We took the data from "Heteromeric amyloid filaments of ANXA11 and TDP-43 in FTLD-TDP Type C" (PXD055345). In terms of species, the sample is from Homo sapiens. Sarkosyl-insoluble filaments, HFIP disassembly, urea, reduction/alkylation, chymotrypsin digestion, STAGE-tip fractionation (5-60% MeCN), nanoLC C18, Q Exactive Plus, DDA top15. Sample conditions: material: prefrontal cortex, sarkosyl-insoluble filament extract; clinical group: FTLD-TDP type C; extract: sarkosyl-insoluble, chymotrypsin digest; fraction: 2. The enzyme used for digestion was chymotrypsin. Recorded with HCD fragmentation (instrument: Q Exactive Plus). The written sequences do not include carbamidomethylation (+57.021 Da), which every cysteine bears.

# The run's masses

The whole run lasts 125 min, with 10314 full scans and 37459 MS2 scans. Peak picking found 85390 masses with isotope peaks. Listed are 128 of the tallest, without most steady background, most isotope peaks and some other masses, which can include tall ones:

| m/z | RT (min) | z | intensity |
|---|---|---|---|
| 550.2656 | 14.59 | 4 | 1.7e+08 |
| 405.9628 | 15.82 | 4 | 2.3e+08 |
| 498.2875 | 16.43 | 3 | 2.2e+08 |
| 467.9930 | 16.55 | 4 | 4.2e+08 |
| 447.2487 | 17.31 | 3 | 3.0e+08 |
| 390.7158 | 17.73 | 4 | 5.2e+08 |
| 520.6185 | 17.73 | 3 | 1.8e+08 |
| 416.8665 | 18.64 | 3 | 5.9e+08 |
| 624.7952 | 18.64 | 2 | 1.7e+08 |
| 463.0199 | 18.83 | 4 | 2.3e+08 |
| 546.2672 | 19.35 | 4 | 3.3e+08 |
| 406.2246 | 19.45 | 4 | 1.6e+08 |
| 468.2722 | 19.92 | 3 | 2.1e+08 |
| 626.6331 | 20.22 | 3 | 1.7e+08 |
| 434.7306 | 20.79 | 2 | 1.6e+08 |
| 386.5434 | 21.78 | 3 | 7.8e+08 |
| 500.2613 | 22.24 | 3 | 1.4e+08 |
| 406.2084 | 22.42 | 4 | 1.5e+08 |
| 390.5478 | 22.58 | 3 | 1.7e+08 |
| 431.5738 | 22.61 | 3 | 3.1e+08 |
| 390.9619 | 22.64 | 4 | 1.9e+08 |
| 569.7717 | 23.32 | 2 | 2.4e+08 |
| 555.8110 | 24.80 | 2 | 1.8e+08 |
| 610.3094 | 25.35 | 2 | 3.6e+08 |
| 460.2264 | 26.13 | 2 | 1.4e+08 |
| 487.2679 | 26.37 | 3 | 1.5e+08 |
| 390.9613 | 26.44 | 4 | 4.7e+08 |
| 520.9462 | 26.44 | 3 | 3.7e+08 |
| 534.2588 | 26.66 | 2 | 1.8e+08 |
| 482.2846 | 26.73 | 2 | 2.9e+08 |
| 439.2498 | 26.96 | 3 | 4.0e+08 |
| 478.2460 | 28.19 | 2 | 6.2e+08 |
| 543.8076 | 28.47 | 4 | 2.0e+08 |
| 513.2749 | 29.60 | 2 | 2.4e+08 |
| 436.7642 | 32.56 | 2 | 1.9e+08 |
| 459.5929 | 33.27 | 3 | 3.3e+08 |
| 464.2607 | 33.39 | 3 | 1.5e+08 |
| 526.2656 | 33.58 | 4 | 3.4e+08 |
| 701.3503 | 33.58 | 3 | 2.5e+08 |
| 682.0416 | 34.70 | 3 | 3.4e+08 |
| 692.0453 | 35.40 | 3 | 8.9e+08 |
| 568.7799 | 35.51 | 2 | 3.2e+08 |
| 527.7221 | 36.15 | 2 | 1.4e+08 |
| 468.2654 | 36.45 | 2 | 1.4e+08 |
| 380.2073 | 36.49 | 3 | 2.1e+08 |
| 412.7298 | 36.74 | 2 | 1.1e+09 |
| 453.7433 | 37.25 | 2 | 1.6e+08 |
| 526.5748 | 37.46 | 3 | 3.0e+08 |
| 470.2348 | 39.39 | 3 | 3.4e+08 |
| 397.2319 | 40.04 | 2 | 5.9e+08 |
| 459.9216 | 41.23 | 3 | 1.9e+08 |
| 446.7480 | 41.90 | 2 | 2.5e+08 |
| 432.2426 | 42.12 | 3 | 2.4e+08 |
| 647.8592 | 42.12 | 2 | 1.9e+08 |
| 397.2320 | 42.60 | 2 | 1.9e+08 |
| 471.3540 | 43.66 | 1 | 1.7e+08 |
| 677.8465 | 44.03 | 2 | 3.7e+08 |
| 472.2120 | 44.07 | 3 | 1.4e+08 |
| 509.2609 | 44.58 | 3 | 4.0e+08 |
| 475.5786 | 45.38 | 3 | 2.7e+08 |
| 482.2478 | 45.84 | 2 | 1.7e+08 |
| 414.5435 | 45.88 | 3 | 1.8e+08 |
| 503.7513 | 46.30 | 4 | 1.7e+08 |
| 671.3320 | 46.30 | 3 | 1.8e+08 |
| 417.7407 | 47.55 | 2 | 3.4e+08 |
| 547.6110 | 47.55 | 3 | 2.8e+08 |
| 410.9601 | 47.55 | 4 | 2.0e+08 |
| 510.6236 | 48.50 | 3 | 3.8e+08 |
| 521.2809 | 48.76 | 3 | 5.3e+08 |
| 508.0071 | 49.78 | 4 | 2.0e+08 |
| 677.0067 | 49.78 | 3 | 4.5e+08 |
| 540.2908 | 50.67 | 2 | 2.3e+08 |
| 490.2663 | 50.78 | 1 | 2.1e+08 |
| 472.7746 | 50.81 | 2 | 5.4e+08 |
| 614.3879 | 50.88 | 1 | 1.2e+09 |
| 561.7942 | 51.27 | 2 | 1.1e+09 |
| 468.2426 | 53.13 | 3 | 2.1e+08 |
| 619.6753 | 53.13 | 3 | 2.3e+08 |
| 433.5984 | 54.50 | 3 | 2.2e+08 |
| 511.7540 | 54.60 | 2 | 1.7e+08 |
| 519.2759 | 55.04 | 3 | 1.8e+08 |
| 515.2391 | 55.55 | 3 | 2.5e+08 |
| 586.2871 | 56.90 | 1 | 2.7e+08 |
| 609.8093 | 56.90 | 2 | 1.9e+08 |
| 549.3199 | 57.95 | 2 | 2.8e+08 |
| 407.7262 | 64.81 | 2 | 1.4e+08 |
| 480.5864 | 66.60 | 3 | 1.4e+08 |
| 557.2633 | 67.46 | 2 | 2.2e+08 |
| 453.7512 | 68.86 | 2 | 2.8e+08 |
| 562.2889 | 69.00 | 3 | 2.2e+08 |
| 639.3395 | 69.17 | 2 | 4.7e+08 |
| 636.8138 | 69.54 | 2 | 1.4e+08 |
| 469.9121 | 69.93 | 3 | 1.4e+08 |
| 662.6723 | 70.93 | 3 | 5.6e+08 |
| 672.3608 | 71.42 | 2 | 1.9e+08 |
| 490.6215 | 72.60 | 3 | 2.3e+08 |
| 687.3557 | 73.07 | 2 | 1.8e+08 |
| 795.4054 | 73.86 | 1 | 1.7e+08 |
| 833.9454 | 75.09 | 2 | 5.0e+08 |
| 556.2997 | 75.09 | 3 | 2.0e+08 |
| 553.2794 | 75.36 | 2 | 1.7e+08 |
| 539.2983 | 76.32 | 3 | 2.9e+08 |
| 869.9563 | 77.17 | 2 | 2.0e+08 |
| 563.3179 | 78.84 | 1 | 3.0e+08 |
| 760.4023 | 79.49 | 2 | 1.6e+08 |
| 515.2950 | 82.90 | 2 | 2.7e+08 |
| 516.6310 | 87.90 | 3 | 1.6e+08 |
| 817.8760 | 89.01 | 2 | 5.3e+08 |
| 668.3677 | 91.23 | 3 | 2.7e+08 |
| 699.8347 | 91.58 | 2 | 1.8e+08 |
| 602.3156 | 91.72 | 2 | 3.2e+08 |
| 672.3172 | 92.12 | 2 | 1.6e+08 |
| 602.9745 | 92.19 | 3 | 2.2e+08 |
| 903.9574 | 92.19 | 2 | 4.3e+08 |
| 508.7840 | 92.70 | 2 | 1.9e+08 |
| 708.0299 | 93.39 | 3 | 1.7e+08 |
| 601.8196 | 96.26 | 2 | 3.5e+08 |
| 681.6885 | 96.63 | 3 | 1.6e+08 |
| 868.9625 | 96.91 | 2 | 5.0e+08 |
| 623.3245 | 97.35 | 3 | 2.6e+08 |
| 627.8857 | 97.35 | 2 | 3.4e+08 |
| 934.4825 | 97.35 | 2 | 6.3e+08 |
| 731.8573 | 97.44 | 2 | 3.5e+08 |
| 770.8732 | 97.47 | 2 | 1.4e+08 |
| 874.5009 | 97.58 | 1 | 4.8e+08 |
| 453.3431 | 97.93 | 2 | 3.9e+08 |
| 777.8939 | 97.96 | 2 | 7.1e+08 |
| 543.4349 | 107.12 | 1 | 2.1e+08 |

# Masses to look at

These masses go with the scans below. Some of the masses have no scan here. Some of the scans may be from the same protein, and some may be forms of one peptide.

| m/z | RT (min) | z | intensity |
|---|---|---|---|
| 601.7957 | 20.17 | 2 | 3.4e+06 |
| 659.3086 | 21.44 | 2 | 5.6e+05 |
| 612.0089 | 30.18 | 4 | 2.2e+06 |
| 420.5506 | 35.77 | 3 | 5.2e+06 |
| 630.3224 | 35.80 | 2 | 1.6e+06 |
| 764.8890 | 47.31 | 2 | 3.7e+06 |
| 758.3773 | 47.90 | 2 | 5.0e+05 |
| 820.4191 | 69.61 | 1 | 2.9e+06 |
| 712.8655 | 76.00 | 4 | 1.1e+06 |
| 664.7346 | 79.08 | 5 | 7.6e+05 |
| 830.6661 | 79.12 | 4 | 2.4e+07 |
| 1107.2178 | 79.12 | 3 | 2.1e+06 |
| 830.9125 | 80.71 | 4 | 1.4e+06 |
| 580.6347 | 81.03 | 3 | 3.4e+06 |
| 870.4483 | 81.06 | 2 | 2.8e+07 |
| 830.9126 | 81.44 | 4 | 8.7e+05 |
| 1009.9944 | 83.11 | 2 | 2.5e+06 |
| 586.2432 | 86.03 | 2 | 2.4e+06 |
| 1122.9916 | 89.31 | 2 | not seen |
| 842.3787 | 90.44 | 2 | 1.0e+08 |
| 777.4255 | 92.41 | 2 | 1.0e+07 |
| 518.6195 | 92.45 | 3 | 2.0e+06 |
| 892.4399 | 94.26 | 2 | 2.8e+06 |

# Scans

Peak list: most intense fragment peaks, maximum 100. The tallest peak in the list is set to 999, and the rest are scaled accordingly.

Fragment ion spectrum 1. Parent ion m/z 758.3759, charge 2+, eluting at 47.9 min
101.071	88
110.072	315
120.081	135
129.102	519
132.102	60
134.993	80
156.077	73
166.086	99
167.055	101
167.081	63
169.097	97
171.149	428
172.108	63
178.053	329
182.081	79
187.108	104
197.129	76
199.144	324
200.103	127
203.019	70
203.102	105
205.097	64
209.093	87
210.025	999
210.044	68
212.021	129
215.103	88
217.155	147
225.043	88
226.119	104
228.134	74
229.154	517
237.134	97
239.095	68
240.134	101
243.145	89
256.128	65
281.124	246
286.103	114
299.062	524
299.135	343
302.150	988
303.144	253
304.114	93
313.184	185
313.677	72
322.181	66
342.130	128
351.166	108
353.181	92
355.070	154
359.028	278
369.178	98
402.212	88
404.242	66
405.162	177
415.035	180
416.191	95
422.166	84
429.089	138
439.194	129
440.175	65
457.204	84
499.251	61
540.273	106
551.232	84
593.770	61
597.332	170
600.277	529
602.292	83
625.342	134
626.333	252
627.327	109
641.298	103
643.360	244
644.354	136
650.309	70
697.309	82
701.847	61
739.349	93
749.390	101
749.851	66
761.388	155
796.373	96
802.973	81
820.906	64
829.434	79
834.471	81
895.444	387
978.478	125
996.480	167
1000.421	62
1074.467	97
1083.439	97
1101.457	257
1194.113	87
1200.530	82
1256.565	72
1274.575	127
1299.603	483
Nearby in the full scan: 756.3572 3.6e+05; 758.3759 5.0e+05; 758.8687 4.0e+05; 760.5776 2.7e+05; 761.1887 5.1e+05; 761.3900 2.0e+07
Interpretation: VVTAAHCGVTTSDVV
How sure: 99%
Lower-ranked matches: -
Source protein: Chymotrypsinogen A (P00766, Bos taurus), a common contaminant
Peak annotations:
y2 217.155
y10 1074.467
b2 199.144
b7 739.349
b8 796.373
b9 895.444
b10 996.480
b13 1299.603
b13++ 650.309
b10-H2O 978.478
b11-H2O++ 540.273
b13-H2O++ 641.298
a2 171.149
precursor-NH3++ 749.851
H immonium 110.072

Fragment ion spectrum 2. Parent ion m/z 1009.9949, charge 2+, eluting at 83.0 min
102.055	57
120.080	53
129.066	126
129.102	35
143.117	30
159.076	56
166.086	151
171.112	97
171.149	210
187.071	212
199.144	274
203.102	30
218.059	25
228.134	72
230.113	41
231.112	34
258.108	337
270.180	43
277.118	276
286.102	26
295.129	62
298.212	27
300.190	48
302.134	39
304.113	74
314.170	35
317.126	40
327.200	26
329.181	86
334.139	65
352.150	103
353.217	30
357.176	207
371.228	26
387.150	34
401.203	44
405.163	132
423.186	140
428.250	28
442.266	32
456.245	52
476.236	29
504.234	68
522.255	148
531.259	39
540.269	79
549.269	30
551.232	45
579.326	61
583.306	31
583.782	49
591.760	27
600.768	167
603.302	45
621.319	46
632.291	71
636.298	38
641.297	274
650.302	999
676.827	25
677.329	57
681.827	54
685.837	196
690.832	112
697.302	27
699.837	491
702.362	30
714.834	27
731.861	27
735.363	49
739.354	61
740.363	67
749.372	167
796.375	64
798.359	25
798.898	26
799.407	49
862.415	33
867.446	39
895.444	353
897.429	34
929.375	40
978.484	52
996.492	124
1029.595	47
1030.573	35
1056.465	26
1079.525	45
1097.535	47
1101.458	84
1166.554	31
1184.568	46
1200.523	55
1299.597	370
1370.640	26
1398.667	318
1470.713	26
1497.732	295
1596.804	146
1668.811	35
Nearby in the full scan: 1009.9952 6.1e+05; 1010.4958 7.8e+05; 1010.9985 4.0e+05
Against scan 1, the neutral mass is about 503.24 Da heavier. The peaks in common include scan 1's b2, b7, b8, b9, b10, b13 and b13++.
Interpretation: VVTAAHCGVTTSDVVVAGEF
How sure: 99%
Lower-ranked matches: -
Source protein: Chymotrypsinogen A (P00766, Bos taurus), a common contaminant
Peak annotations:
y1 166.086
y2 295.129
y3 352.150
y4 423.186
y5 522.255
y6 621.319
b2 199.144
b3 300.190
b4 371.228
b5 442.266
b6 579.326
b7 739.354
b8 796.375
b9 895.444
b10 996.492
b11 1097.535
b11++ 549.269
b12 1184.568
b13 1299.597
b13++ 650.302
b14 1398.667
b14++ 699.837
b15 1497.732
b15++ 749.372
b16 1596.804
b16++ 798.898
y2-H2O 277.118
y3-H2O 334.139
b4-H2O 353.217
b10-H2O 978.484
b11-H2O 1079.525
b11-H2O++ 540.269
b12-H2O 1166.554
b12-H2O++ 583.782
b13-H2O++ 641.297
b14-H2O++ 690.832
b15-H2O++ 740.363
a2 171.149
a9 867.446
int. AG 129.066
int. VA-CO 143.117
int. GE-CO 159.076
int. VA 171.112
int. GE 187.071
int. TT 203.102
int. CG 218.059
int. VAG 228.134
int. AGE 258.108
int. VVA 270.180
int. TSD-H2O 286.102
int. VVV 298.212
int. SDV 302.134
int. TSD 304.113
int. DVV 314.170
int. CGV 317.126
int. VVAG 327.200
int. VAGE 357.176
int. SDVV 401.203
int. TTSD 405.163
E immonium 102.055
F immonium 120.080

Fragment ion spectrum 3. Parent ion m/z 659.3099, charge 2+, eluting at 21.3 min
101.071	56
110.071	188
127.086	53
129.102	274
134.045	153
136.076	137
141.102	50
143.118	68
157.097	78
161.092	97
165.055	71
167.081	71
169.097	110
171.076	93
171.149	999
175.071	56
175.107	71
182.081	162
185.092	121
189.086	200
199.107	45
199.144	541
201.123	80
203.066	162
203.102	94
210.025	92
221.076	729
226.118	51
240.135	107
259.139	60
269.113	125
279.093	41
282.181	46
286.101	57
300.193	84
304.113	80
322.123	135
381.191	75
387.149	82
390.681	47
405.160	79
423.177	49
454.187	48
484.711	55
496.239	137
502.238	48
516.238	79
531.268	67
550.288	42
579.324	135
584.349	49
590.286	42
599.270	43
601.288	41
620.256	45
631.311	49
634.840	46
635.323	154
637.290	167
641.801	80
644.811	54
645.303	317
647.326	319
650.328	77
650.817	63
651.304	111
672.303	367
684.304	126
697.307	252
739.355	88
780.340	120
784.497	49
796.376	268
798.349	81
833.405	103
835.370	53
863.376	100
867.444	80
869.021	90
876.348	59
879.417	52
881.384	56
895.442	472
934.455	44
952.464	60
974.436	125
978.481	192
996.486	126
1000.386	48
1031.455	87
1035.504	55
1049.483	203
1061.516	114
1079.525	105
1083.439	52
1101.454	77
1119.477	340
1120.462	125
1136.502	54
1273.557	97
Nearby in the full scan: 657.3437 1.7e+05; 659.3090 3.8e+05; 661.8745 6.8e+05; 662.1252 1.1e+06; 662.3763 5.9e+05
Relative to scan 1, the neutral mass is about 198.13 Da lighter. Recurring here: scan 1's b2, b7, b8, b9 and b10. Moved by the same mass: that scan's y10 to 876.348 (y8 here).
Interpretation: VVTAAHCGVTTSD
How sure: 99%
Lower-ranked matches: -
Source protein: Chymotrypsinogen A (P00766, Bos taurus), a common contaminant
Peak annotations:
y1 134.045
y2 221.076
y3 322.123
y4 423.177
y8 876.348
y11 1119.477
b2 199.144
b3 300.193
b6 579.324
b7 739.355
b8 796.376
b9 895.442
b10 996.486
y2-H2O 203.066
y3-H2O 304.113
y4-H2O 405.160
y11-H2O 1101.454
b3-H2O 282.181
b10-H2O 978.481
b11-H2O 1079.525
a2 171.149
a9 867.444
int. GV-CO 129.102
int. GV 157.097
int. TS-CO 161.092
int. TS-H2O 171.076
int. TT-CO 175.107
int. TT-H2O 185.092
int. TS 189.086
int. VT 201.123
int. TT 203.102
int. TAAH 381.191
int. HCGV 454.187
H immonium 110.071

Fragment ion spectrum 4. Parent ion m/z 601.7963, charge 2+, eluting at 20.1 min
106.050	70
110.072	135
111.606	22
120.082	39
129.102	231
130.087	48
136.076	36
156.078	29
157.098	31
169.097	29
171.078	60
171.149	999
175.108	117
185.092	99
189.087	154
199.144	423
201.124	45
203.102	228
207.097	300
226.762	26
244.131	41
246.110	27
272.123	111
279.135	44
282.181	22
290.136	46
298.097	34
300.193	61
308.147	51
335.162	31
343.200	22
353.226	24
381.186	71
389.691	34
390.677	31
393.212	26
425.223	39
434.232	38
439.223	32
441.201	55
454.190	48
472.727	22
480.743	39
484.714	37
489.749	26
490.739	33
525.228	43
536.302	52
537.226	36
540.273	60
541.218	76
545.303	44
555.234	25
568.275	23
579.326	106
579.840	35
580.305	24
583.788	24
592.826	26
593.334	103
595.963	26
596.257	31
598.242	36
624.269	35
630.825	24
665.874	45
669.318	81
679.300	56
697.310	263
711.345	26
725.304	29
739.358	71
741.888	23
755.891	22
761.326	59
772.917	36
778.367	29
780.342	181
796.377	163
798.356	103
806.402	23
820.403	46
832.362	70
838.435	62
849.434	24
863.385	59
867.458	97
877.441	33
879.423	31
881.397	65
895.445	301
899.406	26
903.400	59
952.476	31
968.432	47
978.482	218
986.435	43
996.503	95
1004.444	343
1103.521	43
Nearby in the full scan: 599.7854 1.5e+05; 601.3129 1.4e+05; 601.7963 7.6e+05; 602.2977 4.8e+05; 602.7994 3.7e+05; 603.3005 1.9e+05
Relative to scan 3, the neutral mass is about 115.03 Da lighter. Shared peaks include scan 3's b2, b3, b6, b7, b8, b9 and b10. Moved by the same mass: that scan's y2 to 106.050 (y1 here), y3 to 207.097 (y2 here), y4 to 308.147 (y3 here), y8 to 761.326 (y7 here), y11 to 1004.444 (y10 here).
Interpretation: VVTAAHCGVTTS
How sure: 99%
Lower-ranked matches: -
Source protein: Chymotrypsinogen A (P00766, Bos taurus), a common contaminant
Peak annotations:
y1 106.050
y2 207.097
y3 308.147
y6 624.269
y7 761.326
y8 832.362
y9 903.400
y10 1004.444
y11 1103.521
b2 199.144
b3 300.193
b6 579.326
b7 739.358
b8 796.377
b9 895.445
b10 996.503
y2-H2O 189.087
y3-H2O 290.136
y10-H2O 986.435
b3-H2O 282.181
b8-H2O 778.367
b8-H2O++ 389.691
b9-H2O 877.441
b9-H2O++ 439.223
b10-H2O 978.482
b10-H2O++ 489.749
b11-H2O++ 540.273
a2 171.149
int. GV-CO 129.102
int. GV 157.098
int. TT-CO 175.108
int. TT-H2O 185.092
int. VT 201.124
int. TT 203.102
int. TAA 244.131
int. HC 298.097
int. VTAA 343.200
int. TAAH 381.186
int. HCGV 454.190
H immonium 110.072

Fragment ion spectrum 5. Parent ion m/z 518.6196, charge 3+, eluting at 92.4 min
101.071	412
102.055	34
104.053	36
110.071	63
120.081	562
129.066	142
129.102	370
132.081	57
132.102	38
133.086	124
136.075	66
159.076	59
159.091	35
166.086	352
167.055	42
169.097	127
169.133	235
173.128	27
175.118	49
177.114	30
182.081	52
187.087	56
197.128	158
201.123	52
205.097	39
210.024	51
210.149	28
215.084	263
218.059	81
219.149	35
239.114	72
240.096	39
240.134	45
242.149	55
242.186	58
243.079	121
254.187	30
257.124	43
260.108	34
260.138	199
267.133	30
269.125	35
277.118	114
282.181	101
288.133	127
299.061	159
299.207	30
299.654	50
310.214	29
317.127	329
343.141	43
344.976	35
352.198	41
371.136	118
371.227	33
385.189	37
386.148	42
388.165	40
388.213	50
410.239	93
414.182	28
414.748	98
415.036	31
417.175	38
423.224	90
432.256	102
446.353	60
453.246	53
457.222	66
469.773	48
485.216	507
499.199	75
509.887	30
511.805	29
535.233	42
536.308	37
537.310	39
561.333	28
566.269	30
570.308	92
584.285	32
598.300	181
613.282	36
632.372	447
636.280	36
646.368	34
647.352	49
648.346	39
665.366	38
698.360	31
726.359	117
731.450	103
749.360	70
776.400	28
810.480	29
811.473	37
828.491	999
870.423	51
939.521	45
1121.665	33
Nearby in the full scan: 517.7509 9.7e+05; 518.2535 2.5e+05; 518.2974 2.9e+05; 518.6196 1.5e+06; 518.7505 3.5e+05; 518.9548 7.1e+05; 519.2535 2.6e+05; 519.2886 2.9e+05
Interpretation: CGVPAIQPVLSGLSR
How sure: 99%
Lower-ranked matches: -
Source protein: Chymotrypsinogen A (P00766, Bos taurus), a common contaminant
Peak annotations:
y1 175.118
y4 432.256
y6 632.372
y8 828.491
y8++ 414.748
b2 218.059
b3 317.127
b4 414.182
b5 485.216
b6 598.300
b7 726.359
y8-H2O 810.480
y9-NH3 939.521
y9-H2O++ 469.773
a5 457.222
a6 570.308
a7 698.360
int. PAI 282.181
int. PVL 310.214
int. LSGL 371.227
int. PAIQ 410.239
Q immonium 101.071

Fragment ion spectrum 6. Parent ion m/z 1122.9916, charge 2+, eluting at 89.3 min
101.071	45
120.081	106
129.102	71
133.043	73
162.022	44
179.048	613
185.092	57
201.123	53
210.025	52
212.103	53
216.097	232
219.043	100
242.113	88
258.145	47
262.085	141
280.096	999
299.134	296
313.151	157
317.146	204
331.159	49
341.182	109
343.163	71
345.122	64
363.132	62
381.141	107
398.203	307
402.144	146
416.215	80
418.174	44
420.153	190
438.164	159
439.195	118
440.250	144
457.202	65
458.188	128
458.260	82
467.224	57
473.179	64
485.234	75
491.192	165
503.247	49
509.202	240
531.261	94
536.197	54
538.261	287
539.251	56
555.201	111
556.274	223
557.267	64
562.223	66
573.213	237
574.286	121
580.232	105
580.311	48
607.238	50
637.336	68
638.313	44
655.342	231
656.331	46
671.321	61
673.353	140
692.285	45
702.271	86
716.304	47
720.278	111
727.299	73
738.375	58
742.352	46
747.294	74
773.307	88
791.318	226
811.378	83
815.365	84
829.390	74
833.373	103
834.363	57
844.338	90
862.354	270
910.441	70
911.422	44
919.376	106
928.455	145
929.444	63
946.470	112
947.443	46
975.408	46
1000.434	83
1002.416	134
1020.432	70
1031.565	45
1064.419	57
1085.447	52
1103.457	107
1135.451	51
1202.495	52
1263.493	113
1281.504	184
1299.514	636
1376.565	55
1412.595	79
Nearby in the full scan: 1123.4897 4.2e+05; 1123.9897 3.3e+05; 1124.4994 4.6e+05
Interpretation: SQTVSAVCLPSASDDFAAGTTC
How sure: 99%
Lower-ranked matches: -
Source protein: Chymotrypsinogen A (P00766, Bos taurus), a common contaminant
Peak annotations:
y1 179.048
y2 280.096
y3 381.141
y4 438.164
y5 509.202
y6 580.232
y7 727.299
y13 1299.514
y14 1412.595
b2 216.097
b3 317.146
b4 416.215
b5 503.247
b6 574.286
b7 673.353
b8 833.373
b9 946.470
y2-H2O 262.085
y3-H2O 363.132
y4-H2O 420.153
y5-H2O 491.192
y6-H2O 562.223
y13-H2O 1281.504
b3-H2O 299.134
b4-H2O 398.203
b5-H2O 485.234
b6-H2O 556.274
b6-NH3 557.267
b7-H2O 655.342
b7-NH3 656.331
b8-H2O 815.365
b9-H2O 928.455
b9-NH3 929.444
int. PS 185.092
int. TV 201.123
int. VSA 258.145
int. AGTT 331.159
int. PSAS 343.163
int. SAVC 418.174
int. PSASD 458.188
int. PSASDD 573.213
Q immonium 101.071
F immonium 120.081
C(cam) immonium 133.043

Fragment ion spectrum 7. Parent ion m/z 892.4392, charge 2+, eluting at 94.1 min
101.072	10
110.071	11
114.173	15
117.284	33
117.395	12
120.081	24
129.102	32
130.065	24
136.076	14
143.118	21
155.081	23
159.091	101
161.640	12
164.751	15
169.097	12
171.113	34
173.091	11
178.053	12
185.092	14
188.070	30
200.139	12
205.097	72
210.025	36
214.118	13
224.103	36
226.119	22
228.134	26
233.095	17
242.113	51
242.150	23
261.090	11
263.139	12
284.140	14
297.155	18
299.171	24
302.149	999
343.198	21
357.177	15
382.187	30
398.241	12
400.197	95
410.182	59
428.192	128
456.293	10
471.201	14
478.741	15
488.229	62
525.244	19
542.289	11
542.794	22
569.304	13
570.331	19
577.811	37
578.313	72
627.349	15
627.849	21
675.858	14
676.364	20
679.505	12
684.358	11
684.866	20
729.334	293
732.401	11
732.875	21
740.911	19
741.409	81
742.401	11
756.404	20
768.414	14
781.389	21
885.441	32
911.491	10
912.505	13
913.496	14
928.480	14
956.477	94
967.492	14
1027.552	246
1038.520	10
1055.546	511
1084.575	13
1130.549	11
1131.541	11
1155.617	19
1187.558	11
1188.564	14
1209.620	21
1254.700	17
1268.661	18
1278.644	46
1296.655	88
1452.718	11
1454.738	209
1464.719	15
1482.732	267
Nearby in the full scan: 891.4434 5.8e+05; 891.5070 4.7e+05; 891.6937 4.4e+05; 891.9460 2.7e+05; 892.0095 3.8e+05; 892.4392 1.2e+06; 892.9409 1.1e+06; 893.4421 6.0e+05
Interpretation: SRIVNGEEAVPGSWPW
How sure: 99%
Lower-ranked matches: -
Source protein: Chymotrypsinogen A (P00766, Bos taurus), a common contaminant
Peak annotations:
y1 205.097
y2 302.149
y3 488.229
y6 729.334
b4 456.293
b5 570.331
b7 756.404
b8 885.441
b9 956.477
b9++ 478.741
b10 1055.546
b12 1209.620
b13 1296.655
b14 1482.732
y2-H2O 284.140
b10-NH3 1038.520
b13-H2O 1278.644
b14-H2O 1464.719
b15-H2O++ 781.389
a9 928.480
a10 1027.552
a13 1268.661
a14 1454.738
int. AV-CO 143.118
int. PG 155.081
int. AV 171.113
int. VN 214.118
int. PGS-H2O 224.103
int. PGS 242.113
int. PGSW 428.192
int. PGSWP 525.244
W immonium 159.091

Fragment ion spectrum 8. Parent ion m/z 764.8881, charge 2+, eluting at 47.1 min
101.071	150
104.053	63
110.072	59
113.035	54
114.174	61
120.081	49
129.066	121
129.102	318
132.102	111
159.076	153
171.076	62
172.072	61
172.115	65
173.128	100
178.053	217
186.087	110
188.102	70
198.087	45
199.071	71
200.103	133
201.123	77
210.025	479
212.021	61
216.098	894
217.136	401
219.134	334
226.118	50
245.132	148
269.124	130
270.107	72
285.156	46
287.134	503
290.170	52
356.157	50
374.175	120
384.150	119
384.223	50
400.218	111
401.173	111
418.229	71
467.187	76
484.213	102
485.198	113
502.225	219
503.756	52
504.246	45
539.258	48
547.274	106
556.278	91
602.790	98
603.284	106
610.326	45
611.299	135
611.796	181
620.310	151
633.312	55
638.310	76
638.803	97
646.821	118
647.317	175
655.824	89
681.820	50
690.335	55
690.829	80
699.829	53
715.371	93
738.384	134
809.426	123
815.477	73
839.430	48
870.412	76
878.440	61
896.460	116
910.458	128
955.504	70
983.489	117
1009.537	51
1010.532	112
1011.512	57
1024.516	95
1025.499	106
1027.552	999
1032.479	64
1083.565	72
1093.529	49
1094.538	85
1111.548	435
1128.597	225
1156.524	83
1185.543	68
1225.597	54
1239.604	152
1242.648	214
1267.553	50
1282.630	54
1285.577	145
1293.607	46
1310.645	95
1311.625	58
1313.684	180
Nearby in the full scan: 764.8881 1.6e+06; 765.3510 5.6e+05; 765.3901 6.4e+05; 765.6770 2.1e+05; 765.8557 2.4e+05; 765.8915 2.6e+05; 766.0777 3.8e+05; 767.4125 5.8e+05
Interpretation: TNANTPDRLQQASL
How sure: 99%
Lower-ranked matches: -
Source protein: Chymotrypsinogen A (P00766, Bos taurus), a common contaminant
Peak annotations:
y1 132.102
y2 219.134
y3 290.170
y4 418.229
y7 815.477
y9 1027.552
y10 1128.597
y11 1242.648
y12 1313.684
b2 216.098
b3 287.134
b4 401.173
b5 502.225
b8 870.412
b9 983.489
b10 1111.548
b10++ 556.278
b11 1239.604
b11++ 620.310
b12 1310.645
b12++ 655.824
y2-H2O 201.123
y4-H2O 400.218
y9-H2O 1009.537
y9-NH3 1010.532
b2-H2O 198.087
b2-NH3 199.071
b3-H2O 269.124
b3-NH3 270.107
b4-NH3 384.150
b5-H2O 484.213
b5-NH3 485.198
b10-H2O 1093.529
b10-H2O++ 547.274
b11-H2O++ 611.299
b11-NH3++ 611.796
b12-NH3 1293.607
b12-H2O++ 646.821
b12-NH3++ 647.317
b13-H2O++ 690.335
b13-NH3++ 690.829
a2 188.102
int. AS 159.076
int. NA 186.087
int. QA 200.103
int. PDRLQ 610.326
int. PDRLQQ 738.384
Q immonium 101.071

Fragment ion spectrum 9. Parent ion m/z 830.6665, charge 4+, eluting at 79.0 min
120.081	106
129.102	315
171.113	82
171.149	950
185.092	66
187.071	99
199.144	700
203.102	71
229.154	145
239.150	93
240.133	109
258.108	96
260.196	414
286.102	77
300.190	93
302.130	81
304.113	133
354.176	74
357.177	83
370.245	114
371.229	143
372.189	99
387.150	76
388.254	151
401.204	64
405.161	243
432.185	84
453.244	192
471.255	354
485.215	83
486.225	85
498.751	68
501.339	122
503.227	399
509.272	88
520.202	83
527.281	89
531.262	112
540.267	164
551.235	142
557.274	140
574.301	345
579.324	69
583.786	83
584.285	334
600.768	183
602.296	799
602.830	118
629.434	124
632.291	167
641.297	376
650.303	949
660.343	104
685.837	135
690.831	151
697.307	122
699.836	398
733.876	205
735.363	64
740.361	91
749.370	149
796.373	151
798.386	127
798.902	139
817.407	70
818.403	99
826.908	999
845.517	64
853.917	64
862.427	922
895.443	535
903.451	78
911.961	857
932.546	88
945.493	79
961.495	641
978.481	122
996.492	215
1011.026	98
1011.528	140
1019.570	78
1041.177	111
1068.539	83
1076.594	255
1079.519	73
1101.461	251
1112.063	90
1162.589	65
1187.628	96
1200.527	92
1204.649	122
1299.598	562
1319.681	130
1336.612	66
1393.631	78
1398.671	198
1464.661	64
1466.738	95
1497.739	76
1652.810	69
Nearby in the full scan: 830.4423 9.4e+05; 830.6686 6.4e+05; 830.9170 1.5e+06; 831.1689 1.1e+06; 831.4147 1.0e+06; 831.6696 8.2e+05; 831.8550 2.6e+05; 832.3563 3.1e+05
Compared with scan 2, this peptide measures about 1300.66 Da heavier. Shared peaks include scan 2's b10, b13, b13++, b14, b14++, b15, b15++ and b16++. Moved by the same mass: scan 2's y1 to 1466.738 (y13 here), y3 to 1652.810 (y15 here).
Interpretation: VVTAAHCGVTTSDVVVAGEFDQGSSSEKIQKL
How sure: 99%
Lower-ranked matches: -
Source protein: Chymotrypsinogen A (P00766, Bos taurus), a common contaminant
Peak annotations:
y2 260.196
y3 388.254
y4 501.339
y5 629.434
y8 932.546
y9 1019.570
y10 1076.594
y11 1204.649
y11++ 602.830
y12 1319.681
y12++ 660.343
y13 1466.738
y13++ 733.876
y15 1652.810
y15++ 826.908
y16++ 862.427
y17++ 911.961
y18++ 961.495
y19++ 1011.026
y20++ 1068.539
y21++ 1112.063
y22++ 1162.589
y30+++ 1041.177
b2 199.144
b3 300.190
b4 371.229
b6 579.324
b8 796.373
b9 895.443
b10 996.492
b10++ 498.751
b13 1299.598
b13++ 650.303
b14 1398.671
b14++ 699.836
b15 1497.739
b15++ 749.370
b16++ 798.902
y3-H2O 370.245
y11-NH3 1187.628
y15-NH3++ 818.403
y17-NH3++ 903.451
b10-H2O 978.481
b11-H2O 1079.519
b11-H2O++ 540.267
b12-H2O++ 583.786
b13-H2O++ 641.297
b14-H2O++ 690.831
b15-H2O++ 740.361
a2 171.149
int. VA 171.113
int. TT-H2O 185.092
int. GE 187.071
int. TT 203.102
int. AGE 258.108
int. TSD-H2O 286.102
int. TSD 304.113
int. VAGE 357.177
int. SDVV 401.204
int. TTSD 405.161
int. EFDQ 520.202
F immonium 120.081
y19++ iso1 1011.528

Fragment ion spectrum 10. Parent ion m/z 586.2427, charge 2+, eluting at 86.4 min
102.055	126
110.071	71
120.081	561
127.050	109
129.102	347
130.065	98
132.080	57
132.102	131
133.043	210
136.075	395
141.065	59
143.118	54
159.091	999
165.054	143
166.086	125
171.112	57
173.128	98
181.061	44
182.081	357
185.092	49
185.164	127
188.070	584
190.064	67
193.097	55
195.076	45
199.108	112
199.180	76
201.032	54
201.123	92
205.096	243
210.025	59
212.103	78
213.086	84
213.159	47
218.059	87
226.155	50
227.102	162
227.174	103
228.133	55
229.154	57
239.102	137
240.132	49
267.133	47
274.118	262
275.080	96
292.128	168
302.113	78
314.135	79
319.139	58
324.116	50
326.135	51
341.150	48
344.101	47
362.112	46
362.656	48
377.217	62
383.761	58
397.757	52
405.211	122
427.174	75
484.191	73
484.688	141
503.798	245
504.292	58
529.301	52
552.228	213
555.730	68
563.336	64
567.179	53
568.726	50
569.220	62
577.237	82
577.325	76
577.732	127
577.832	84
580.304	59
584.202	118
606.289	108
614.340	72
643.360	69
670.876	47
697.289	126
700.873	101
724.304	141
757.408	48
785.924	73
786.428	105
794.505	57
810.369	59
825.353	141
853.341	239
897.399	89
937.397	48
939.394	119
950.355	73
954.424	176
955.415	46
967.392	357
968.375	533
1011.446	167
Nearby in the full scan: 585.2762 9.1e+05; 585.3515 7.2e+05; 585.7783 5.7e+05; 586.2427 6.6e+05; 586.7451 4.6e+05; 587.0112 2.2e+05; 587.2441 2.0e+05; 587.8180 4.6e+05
Interpretation: CGGSLINENW, carrying a sodium ion in place of a proton (+21.982 Da) at an undetermined site
How sure: 90%
Lower-ranked matches: -
Source protein: Chymotrypsinogen A (P00766, Bos taurus), a common contaminant
Peak annotations:
y1 205.096
y2 319.139
y4 584.202
y5 697.289
y6 810.369
y7 897.399
y8 954.424
y9 1011.446
b2 218.059
b3 275.080
b4 362.112
b8 853.341
b9 967.392
y2-NH3 302.113
y4-NH3 567.179
y8-NH3 937.397
b4-H2O 344.101
b9-NH3 950.355
a1 133.043
a2 190.064
a8 825.353
a9 939.394
precursor-H2O++ 577.237
precursor-NH3++ 577.732
W immonium 159.091

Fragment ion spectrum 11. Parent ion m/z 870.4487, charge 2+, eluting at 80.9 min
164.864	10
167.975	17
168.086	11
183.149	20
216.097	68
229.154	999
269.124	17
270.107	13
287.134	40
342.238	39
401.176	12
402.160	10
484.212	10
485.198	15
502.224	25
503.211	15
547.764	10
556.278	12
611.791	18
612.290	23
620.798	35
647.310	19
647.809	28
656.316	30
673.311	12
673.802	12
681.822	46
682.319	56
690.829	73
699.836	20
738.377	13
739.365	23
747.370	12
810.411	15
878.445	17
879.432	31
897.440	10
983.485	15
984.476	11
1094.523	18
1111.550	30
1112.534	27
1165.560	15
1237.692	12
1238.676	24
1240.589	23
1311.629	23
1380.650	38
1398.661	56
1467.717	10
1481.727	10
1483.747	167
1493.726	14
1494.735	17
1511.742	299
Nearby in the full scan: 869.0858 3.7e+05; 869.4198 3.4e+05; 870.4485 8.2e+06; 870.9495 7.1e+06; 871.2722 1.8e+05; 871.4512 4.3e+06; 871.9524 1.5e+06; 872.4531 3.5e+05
Compared with scan 8, this peptide measures about 211.12 Da heavier. Shared peaks include scan 8's b2, b3, b4, b5, b9, b10 and b10++. Moved by the same mass: that scan's y9 to 1238.676 (y11 here).
Interpretation: TNANTPDRLQQ[Deamidated]ASLPL
How sure: 85%
Lower-ranked matches: TNANTPDRLQ[Deamidated]QASLPL 10%; TNAN[Deamidated]TPDRLQQASLPL 5%
Positional isomers that this scan does not fully resolve.
Source protein: Chymotrypsinogen A (P00766, Bos taurus), a common contaminant
Peak annotations (first sequence):
y2 229.154
y3 342.238
y11 1238.676
b2 216.097
b3 287.134
b4 401.176
b5 502.224
b9 983.485
b10 1111.550
b10++ 556.278
b11 1240.589
b11++ 620.798
b12 1311.629
b12++ 656.316
b13 1398.661
b13++ 699.836
b14 1511.742
b3-H2O 269.124
b3-NH3 270.107
b5-H2O 484.212
b5-NH3 485.198
b10-NH3 1094.523
b10-NH3++ 547.764
b11-H2O++ 611.791
b11-NH3++ 612.290
b12-H2O++ 647.310
b12-NH3++ 647.809
b13-H2O 1380.650
b13-H2O++ 690.829
b14-H2O 1493.726
b14-H2O++ 747.370
a14 1483.747
b14-H2O iso1 1494.735

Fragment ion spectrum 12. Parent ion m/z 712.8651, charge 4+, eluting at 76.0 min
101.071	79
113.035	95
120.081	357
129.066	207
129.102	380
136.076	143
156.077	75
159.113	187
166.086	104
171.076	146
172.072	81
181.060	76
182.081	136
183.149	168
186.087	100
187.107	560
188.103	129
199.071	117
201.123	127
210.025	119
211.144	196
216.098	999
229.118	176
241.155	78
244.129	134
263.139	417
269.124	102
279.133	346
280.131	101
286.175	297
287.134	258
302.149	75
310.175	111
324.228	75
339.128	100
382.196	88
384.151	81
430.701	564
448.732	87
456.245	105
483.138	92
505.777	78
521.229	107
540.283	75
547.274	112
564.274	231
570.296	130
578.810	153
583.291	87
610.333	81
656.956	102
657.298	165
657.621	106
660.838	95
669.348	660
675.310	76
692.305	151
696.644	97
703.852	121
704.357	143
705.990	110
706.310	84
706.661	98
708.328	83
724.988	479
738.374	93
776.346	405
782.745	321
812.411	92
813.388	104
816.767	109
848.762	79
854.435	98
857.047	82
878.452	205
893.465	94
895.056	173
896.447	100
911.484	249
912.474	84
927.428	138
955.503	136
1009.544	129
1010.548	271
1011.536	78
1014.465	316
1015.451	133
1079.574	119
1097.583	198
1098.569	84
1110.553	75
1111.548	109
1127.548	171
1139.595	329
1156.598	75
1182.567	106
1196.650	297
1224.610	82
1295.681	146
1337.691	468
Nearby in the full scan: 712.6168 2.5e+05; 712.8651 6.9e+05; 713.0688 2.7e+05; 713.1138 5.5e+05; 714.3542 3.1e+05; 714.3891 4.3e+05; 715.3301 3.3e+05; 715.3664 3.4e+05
Interpretation: TNANTPDRLQQASLPLLSNTNCKKY isolated at M+1
How sure: 90%
Lower-ranked matches: -
Source protein: Chymotrypsinogen A (P00766, Bos taurus), a common contaminant
Peak annotations:
y1 182.081
y2 310.175
y6 813.388
y7 927.428
y8 1014.465
y9 1127.548
y9++ 564.274
y11 1337.691
y11++ 669.348
y20+++ 782.745
y22+++ 854.435
b2 216.098
b3 287.134
b10 1111.548
y11-NH3++ 660.838
b2-NH3 199.071
b3-H2O 269.124
b4-NH3 384.151
b10-H2O++ 547.274
a2 188.103
int. LPL 324.228
int. PDRLQ 610.333
Q immonium 101.071
Y immonium 136.076

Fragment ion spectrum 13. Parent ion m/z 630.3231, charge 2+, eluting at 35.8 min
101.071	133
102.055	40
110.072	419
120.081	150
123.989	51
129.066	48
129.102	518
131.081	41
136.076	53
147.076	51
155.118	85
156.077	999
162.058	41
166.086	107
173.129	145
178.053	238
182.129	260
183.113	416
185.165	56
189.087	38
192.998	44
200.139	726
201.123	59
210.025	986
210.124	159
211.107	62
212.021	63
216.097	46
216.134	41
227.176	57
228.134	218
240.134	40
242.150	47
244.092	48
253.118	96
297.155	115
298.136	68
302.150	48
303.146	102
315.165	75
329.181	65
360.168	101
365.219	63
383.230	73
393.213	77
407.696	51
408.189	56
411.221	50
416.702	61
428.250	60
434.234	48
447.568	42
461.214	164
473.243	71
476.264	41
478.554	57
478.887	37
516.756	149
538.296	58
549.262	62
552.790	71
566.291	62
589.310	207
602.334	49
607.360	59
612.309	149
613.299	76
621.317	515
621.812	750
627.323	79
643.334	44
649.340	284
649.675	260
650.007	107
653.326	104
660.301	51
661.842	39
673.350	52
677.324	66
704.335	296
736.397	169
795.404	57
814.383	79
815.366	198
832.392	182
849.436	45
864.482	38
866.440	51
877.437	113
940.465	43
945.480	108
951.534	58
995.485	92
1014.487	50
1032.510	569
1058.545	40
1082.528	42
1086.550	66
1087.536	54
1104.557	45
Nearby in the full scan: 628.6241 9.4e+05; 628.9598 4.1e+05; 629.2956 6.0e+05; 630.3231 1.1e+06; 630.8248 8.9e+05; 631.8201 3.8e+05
Interpretation: QVSLQDKTGFH
How sure: 99%
Lower-ranked matches: -
Source protein: Chymotrypsinogen A (P00766, Bos taurus) (or a close relative), a common contaminant
Peak annotations:
y1 156.077
y2 303.146
y3 360.168
y4 461.214
y5 589.310
y6 704.335
y7 832.392
y7++ 416.702
y8 945.480
y8++ 473.243
y9 1032.510
y9++ 516.756
y10++ 566.291
b2 228.134
b3 315.165
b4 428.250
b10 1104.557
b10++ 552.790
y7-H2O 814.383
y7-NH3 815.366
y7-H2O++ 407.696
y7-NH3++ 408.189
y9-H2O 1014.487
b2-H2O 210.124
b2-NH3 211.107
b3-H2O 297.155
b3-NH3 298.136
b4-NH3 411.221
b5-H2O 538.296
b6-H2O 653.326
b9-NH3 940.465
b10-H2O 1086.550
b10-NH3 1087.536
a1 101.071
a2 200.139
precursor-H2O++ 621.317
precursor-NH3++ 621.812
int. SL-CO 173.129
int. SL-H2O 183.113
int. SL 201.123
int. QD-CO 216.097
int. LQ 242.150
int. QD 244.092
int. SLQ 329.181
H immonium 110.072
F immonium 120.081

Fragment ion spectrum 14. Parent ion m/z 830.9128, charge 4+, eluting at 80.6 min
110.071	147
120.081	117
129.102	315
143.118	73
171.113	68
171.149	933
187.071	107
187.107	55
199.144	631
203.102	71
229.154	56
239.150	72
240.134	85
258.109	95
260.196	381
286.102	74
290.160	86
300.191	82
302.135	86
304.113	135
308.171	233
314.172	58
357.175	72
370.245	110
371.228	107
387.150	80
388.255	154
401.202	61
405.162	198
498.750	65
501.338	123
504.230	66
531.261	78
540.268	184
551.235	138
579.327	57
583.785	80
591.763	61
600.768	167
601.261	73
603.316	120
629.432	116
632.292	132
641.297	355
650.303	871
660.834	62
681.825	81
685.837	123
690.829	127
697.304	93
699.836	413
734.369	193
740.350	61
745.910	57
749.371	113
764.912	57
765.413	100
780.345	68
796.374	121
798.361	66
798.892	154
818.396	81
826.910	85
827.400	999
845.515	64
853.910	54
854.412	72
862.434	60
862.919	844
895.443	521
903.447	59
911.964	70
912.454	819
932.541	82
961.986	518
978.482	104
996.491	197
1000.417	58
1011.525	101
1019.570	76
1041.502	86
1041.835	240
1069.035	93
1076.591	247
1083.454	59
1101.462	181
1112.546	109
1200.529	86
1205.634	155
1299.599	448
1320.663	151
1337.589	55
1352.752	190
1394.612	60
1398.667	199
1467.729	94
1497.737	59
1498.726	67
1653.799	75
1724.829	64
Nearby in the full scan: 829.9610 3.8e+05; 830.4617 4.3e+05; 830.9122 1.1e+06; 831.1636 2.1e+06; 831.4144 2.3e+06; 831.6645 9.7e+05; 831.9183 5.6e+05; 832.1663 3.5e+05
Compared with scan 9, the neutral mass is about 0.99 Da heavier. Recurring here: that scan's b15++, y2, y3, y4, y5, y8, y9 and y10. Shifted by that mass, divided by the ion's charge: scan 9's y11 to 1205.634, y11++ to 603.316, y12 to 1320.663, y12++ to 660.834, y13 to 1467.729.
Interpretation: VVTAAHCGVTTSDVVVAGEFDQ[Deamidated]GSSSEKIQKL
How sure: 99%
Lower-ranked matches: -
Source protein: Chymotrypsinogen A (P00766, Bos taurus), a common contaminant
Peak annotations:
y2 260.196
y3 388.255
y4 501.338
y5 629.432
y7 845.515
y8 932.541
y9 1019.570
y10 1076.591
y11 1205.634
y11++ 603.316
y12 1320.663
y12++ 660.834
y13 1467.729
y13++ 734.369
y15 1653.799
y15++ 827.400
y17++ 912.454
y18++ 961.986
y19++ 1011.525
y20++ 1069.035
y21++ 1112.546
y30+++ 1041.502
b2 199.144
b3 300.191
b4 371.228
b6 579.327
b8 796.374
b9 895.443
b10 996.491
b10++ 498.750
b13 1299.599
b13++ 650.303
b14 1398.667
b14++ 699.836
b15 1497.737
b15++ 749.371
y3-H2O 370.245
y15-H2O++ 818.396
y16-H2O++ 853.910
y16-NH3++ 854.412
y17-H2O++ 903.447
b11-H2O++ 540.268
b12-H2O++ 583.785
b13-H2O++ 641.297
b14-H2O++ 690.829
b27-H2O++ 1337.589
a2 171.149
int. VA-CO 143.118
int. VA 171.113
int. GE 187.071
int. TT 203.102
int. AGE 258.109
int. TSD-H2O 286.102
int. SDV 302.135
int. TSD 304.113
int. DVV 314.172
int. VAGE 357.175
int. SDVV 401.202
int. TTSD 405.162
H immonium 110.071
F immonium 120.081
y30+++ iso1 1041.835

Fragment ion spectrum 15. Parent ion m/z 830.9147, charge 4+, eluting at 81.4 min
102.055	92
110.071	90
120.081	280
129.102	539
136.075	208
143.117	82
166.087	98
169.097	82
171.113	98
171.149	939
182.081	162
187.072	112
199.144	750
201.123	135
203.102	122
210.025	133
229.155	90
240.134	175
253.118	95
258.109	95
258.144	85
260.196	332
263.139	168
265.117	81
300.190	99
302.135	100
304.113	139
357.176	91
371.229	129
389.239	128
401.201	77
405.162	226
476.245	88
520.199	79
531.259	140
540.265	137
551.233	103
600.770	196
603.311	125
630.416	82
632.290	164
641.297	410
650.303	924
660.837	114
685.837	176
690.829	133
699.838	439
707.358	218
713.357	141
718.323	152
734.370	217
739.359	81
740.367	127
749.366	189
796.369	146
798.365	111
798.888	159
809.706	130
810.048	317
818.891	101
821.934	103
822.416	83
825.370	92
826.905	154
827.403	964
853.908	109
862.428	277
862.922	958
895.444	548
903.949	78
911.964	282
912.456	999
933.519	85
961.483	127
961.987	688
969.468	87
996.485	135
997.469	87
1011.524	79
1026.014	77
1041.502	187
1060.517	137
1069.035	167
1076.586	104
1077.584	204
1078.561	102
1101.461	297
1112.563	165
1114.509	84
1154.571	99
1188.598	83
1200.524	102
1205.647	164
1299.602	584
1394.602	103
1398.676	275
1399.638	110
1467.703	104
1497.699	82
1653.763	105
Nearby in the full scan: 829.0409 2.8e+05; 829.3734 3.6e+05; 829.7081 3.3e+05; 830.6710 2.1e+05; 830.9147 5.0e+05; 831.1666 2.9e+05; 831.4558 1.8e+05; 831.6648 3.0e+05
The same precursor as scan 14. A modification may sit on another residue here, which would move the fragments between the two sites. The peaks in common include that scan's y13++, y15++, y17++, y18++, y19++, y20++, y21++ and y30+++.
Interpretation: VVTAAHCGVTTSDVVVAGEFDQGSSSEKIQ[Deamidated]KL
How sure: 99%
Lower-ranked matches: -
Source protein: Chymotrypsinogen A (P00766, Bos taurus), a common contaminant
Peak annotations:
y2 260.196
y3 389.239
y5 630.416
y8 933.519
y10 1077.584
y11 1205.647
y11++ 603.311
y12++ 660.837
y13++ 734.370
y14++ 798.888
y15++ 827.403
y17++ 912.456
y18++ 961.987
y19++ 1011.524
y20++ 1069.035
y21++ 1112.563
y30+++ 1041.502
b2 199.144
b3 300.190
b4 371.229
b7 739.359
b8 796.369
b9 895.444
b10 996.485
b13 1299.602
b13++ 650.303
b14 1398.676
b14++ 699.838
b15++ 749.366
b18++ 862.922
y11-NH3 1188.598
y15-NH3++ 818.891
y16-H2O++ 853.908
y17-NH3++ 903.949
y20-NH3++ 1060.517
y22-NH3++ 1154.571
b11-H2O++ 540.265
b13-H2O++ 641.297
b14-H2O++ 690.829
b15-H2O++ 740.367
a2 171.149
int. VA-CO 143.117
int. VA 171.113
int. GE 187.072
int. VT 201.123
int. TT 203.102
int. EK-H2O 240.134
int. AGE 258.109
int. EK 258.144
int. SDV 302.135
int. TSD 304.113
int. VAGE 357.176
int. SDVV 401.201
int. TTSD 405.162
int. EFDQ 520.199
E immonium 102.055
H immonium 110.071
F immonium 120.081

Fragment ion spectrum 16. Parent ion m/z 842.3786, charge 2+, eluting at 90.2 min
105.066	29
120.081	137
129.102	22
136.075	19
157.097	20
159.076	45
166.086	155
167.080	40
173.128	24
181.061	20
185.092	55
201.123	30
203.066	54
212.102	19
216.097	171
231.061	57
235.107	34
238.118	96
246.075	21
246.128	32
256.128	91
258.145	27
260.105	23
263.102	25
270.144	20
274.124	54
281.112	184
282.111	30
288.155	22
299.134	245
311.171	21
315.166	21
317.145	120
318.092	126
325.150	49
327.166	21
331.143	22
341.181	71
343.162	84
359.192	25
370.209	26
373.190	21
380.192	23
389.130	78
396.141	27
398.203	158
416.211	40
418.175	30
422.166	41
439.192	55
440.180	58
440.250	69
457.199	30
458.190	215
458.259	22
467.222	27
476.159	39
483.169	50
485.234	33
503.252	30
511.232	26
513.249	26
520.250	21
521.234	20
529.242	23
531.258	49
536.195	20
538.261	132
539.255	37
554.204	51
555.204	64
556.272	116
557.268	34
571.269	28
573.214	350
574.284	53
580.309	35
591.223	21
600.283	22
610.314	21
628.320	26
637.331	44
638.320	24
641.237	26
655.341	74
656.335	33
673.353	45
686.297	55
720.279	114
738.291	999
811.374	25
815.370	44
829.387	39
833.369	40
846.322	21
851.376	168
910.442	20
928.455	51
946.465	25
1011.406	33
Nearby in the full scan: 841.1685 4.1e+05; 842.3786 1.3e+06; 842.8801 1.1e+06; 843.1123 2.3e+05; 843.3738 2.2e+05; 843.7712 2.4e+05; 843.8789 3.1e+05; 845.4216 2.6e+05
Against scan 6, the neutral mass is about 561.23 Da lighter. Shared peaks include that scan's b2, b3, b4, b5, b6, b7, b8 and b9. Shifted by that mass: scan 6's y13 to 738.291 (y7 here), y14 to 851.376 (y8 here).
Interpretation: SQTVSAVCLPSASDDF
How sure: 99%
Lower-ranked matches: -
Source protein: Chymotrypsinogen A (P00766, Bos taurus), a common contaminant
Peak annotations:
y1 166.086
y2 281.112
y3 396.141
y4 483.169
y5 554.204
y6 641.237
y7 738.291
y8 851.376
y9 1011.406
b2 216.097
b3 317.145
b4 416.211
b5 503.252
b6 574.284
b7 673.353
b8 833.369
b9 946.465
y2-H2O 263.102
y5-H2O 536.195
y7-H2O 720.279
b3-H2O 299.134
b4-H2O 398.203
b5-H2O 485.234
b6-H2O 556.272
b7-H2O 655.341
b7-NH3 656.335
b8-H2O 815.370
b9-H2O 928.455
int. PS-CO 157.097
int. SA 159.076
int. PS-H2O 167.080
int. TV-CO 173.128
int. PS 185.092
int. TV 201.123
int. SD 203.066
int. DD 231.061
int. PSA-H2O 238.118
int. CL-CO 246.128
int. PSA 256.128
int. VSA 258.145
int. VC 260.105
int. TVS-H2O 270.144
int. CL 274.124
int. TVS 288.155
int. SDD 318.092
int. AVC 331.143
int. PSAS 343.162
int. TVSA 359.192
int. VCL 373.190
int. ASDD 389.130
int. SAVC 418.175
int. PSASD 458.190
int. PSASDD 573.214
F immonium 120.081

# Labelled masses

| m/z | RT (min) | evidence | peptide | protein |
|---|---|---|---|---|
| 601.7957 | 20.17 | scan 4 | VVTAAHCGVTTS | Chymotrypsinogen A (P00766) of Bos taurus, a contaminant |
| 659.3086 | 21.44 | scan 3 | VVTAAHCGVTTSD | Chymotrypsinogen A (P00766) of Bos taurus, a contaminant |
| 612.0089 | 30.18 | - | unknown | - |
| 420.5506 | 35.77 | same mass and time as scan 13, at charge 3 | QVSLQDKTGFH | Chymotrypsinogen A (P00766) of Bos taurus (or a close relative), a contaminant |
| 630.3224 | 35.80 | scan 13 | QVSLQDKTGFH | Chymotrypsinogen A (P00766) of Bos taurus (or a close relative), a contaminant |
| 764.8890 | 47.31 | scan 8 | TNANTPDRLQQASL | Chymotrypsinogen A (P00766) of Bos taurus, a contaminant |
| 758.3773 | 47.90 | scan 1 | VVTAAHCGVTTSDVV | Chymotrypsinogen A (P00766) of Bos taurus, a contaminant |
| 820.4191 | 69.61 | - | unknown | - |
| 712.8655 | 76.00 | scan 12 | TNANTPDRLQQASLPLLSNTNCKKY isolated at M+1 | Chymotrypsinogen A (P00766) of Bos taurus, a contaminant |
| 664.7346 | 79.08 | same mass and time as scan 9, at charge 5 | VVTAAHCGVTTSDVVVAGEFDQGSSSEKIQKL | Chymotrypsinogen A (P00766) of Bos taurus, a contaminant |
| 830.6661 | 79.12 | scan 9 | VVTAAHCGVTTSDVVVAGEFDQGSSSEKIQKL | Chymotrypsinogen A (P00766) of Bos taurus, a contaminant |
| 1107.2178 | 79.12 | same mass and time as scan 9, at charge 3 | VVTAAHCGVTTSDVVVAGEFDQGSSSEKIQKL | Chymotrypsinogen A (P00766) of Bos taurus, a contaminant |
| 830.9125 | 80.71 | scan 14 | VVTAAHCGVTTSDVVVAGEFDQ[Deamidated]GSSSEKIQKL | Chymotrypsinogen A (P00766) of Bos taurus, a contaminant |
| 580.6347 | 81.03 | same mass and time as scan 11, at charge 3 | TNANTPDRLQQ[Deamidated]ASLPL (site uncertain) | Chymotrypsinogen A (P00766) of Bos taurus, a contaminant |
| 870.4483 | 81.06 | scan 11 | TNANTPDRLQQ[Deamidated]ASLPL (site uncertain) | Chymotrypsinogen A (P00766) of Bos taurus, a contaminant |
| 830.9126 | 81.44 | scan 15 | VVTAAHCGVTTSDVVVAGEFDQGSSSEKIQ[Deamidated]KL | Chymotrypsinogen A (P00766) of Bos taurus, a contaminant |
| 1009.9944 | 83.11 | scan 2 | VVTAAHCGVTTSDVVVAGEF | Chymotrypsinogen A (P00766) of Bos taurus, a contaminant |
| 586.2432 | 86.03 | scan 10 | CGGSLINENW and a sodium ion in place of a proton (+21.982 Da), position not fixed by the fragments | Chymotrypsinogen A (P00766) of Bos taurus, a contaminant |
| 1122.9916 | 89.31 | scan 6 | SQTVSAVCLPSASDDFAAGTTC | Chymotrypsinogen A (P00766) of Bos taurus, a contaminant |
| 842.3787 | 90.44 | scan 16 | SQTVSAVCLPSASDDF | Chymotrypsinogen A (P00766) of Bos taurus, a contaminant |
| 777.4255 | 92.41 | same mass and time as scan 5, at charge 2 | CGVPAIQPVLSGLSR | Chymotrypsinogen A (P00766) of Bos taurus, a contaminant |
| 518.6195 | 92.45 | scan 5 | CGVPAIQPVLSGLSR | Chymotrypsinogen A (P00766) of Bos taurus, a contaminant |
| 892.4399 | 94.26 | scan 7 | SRIVNGEEAVPGSWPW | Chymotrypsinogen A (P00766) of Bos taurus, a contaminant |

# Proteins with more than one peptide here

- Scans 1, 2, 3, 4, 5, 6, 7, 8, 9, 10, 11, 12, 13, 14, 15 and 16: 14 peptides of Chymotrypsinogen A (P00766, Bos taurus), a common contaminant. These scans cover residues 1-40, 42-83, 115-136 and 147-171 of its 245 residues. 1 of the peptides could also come from a close relative.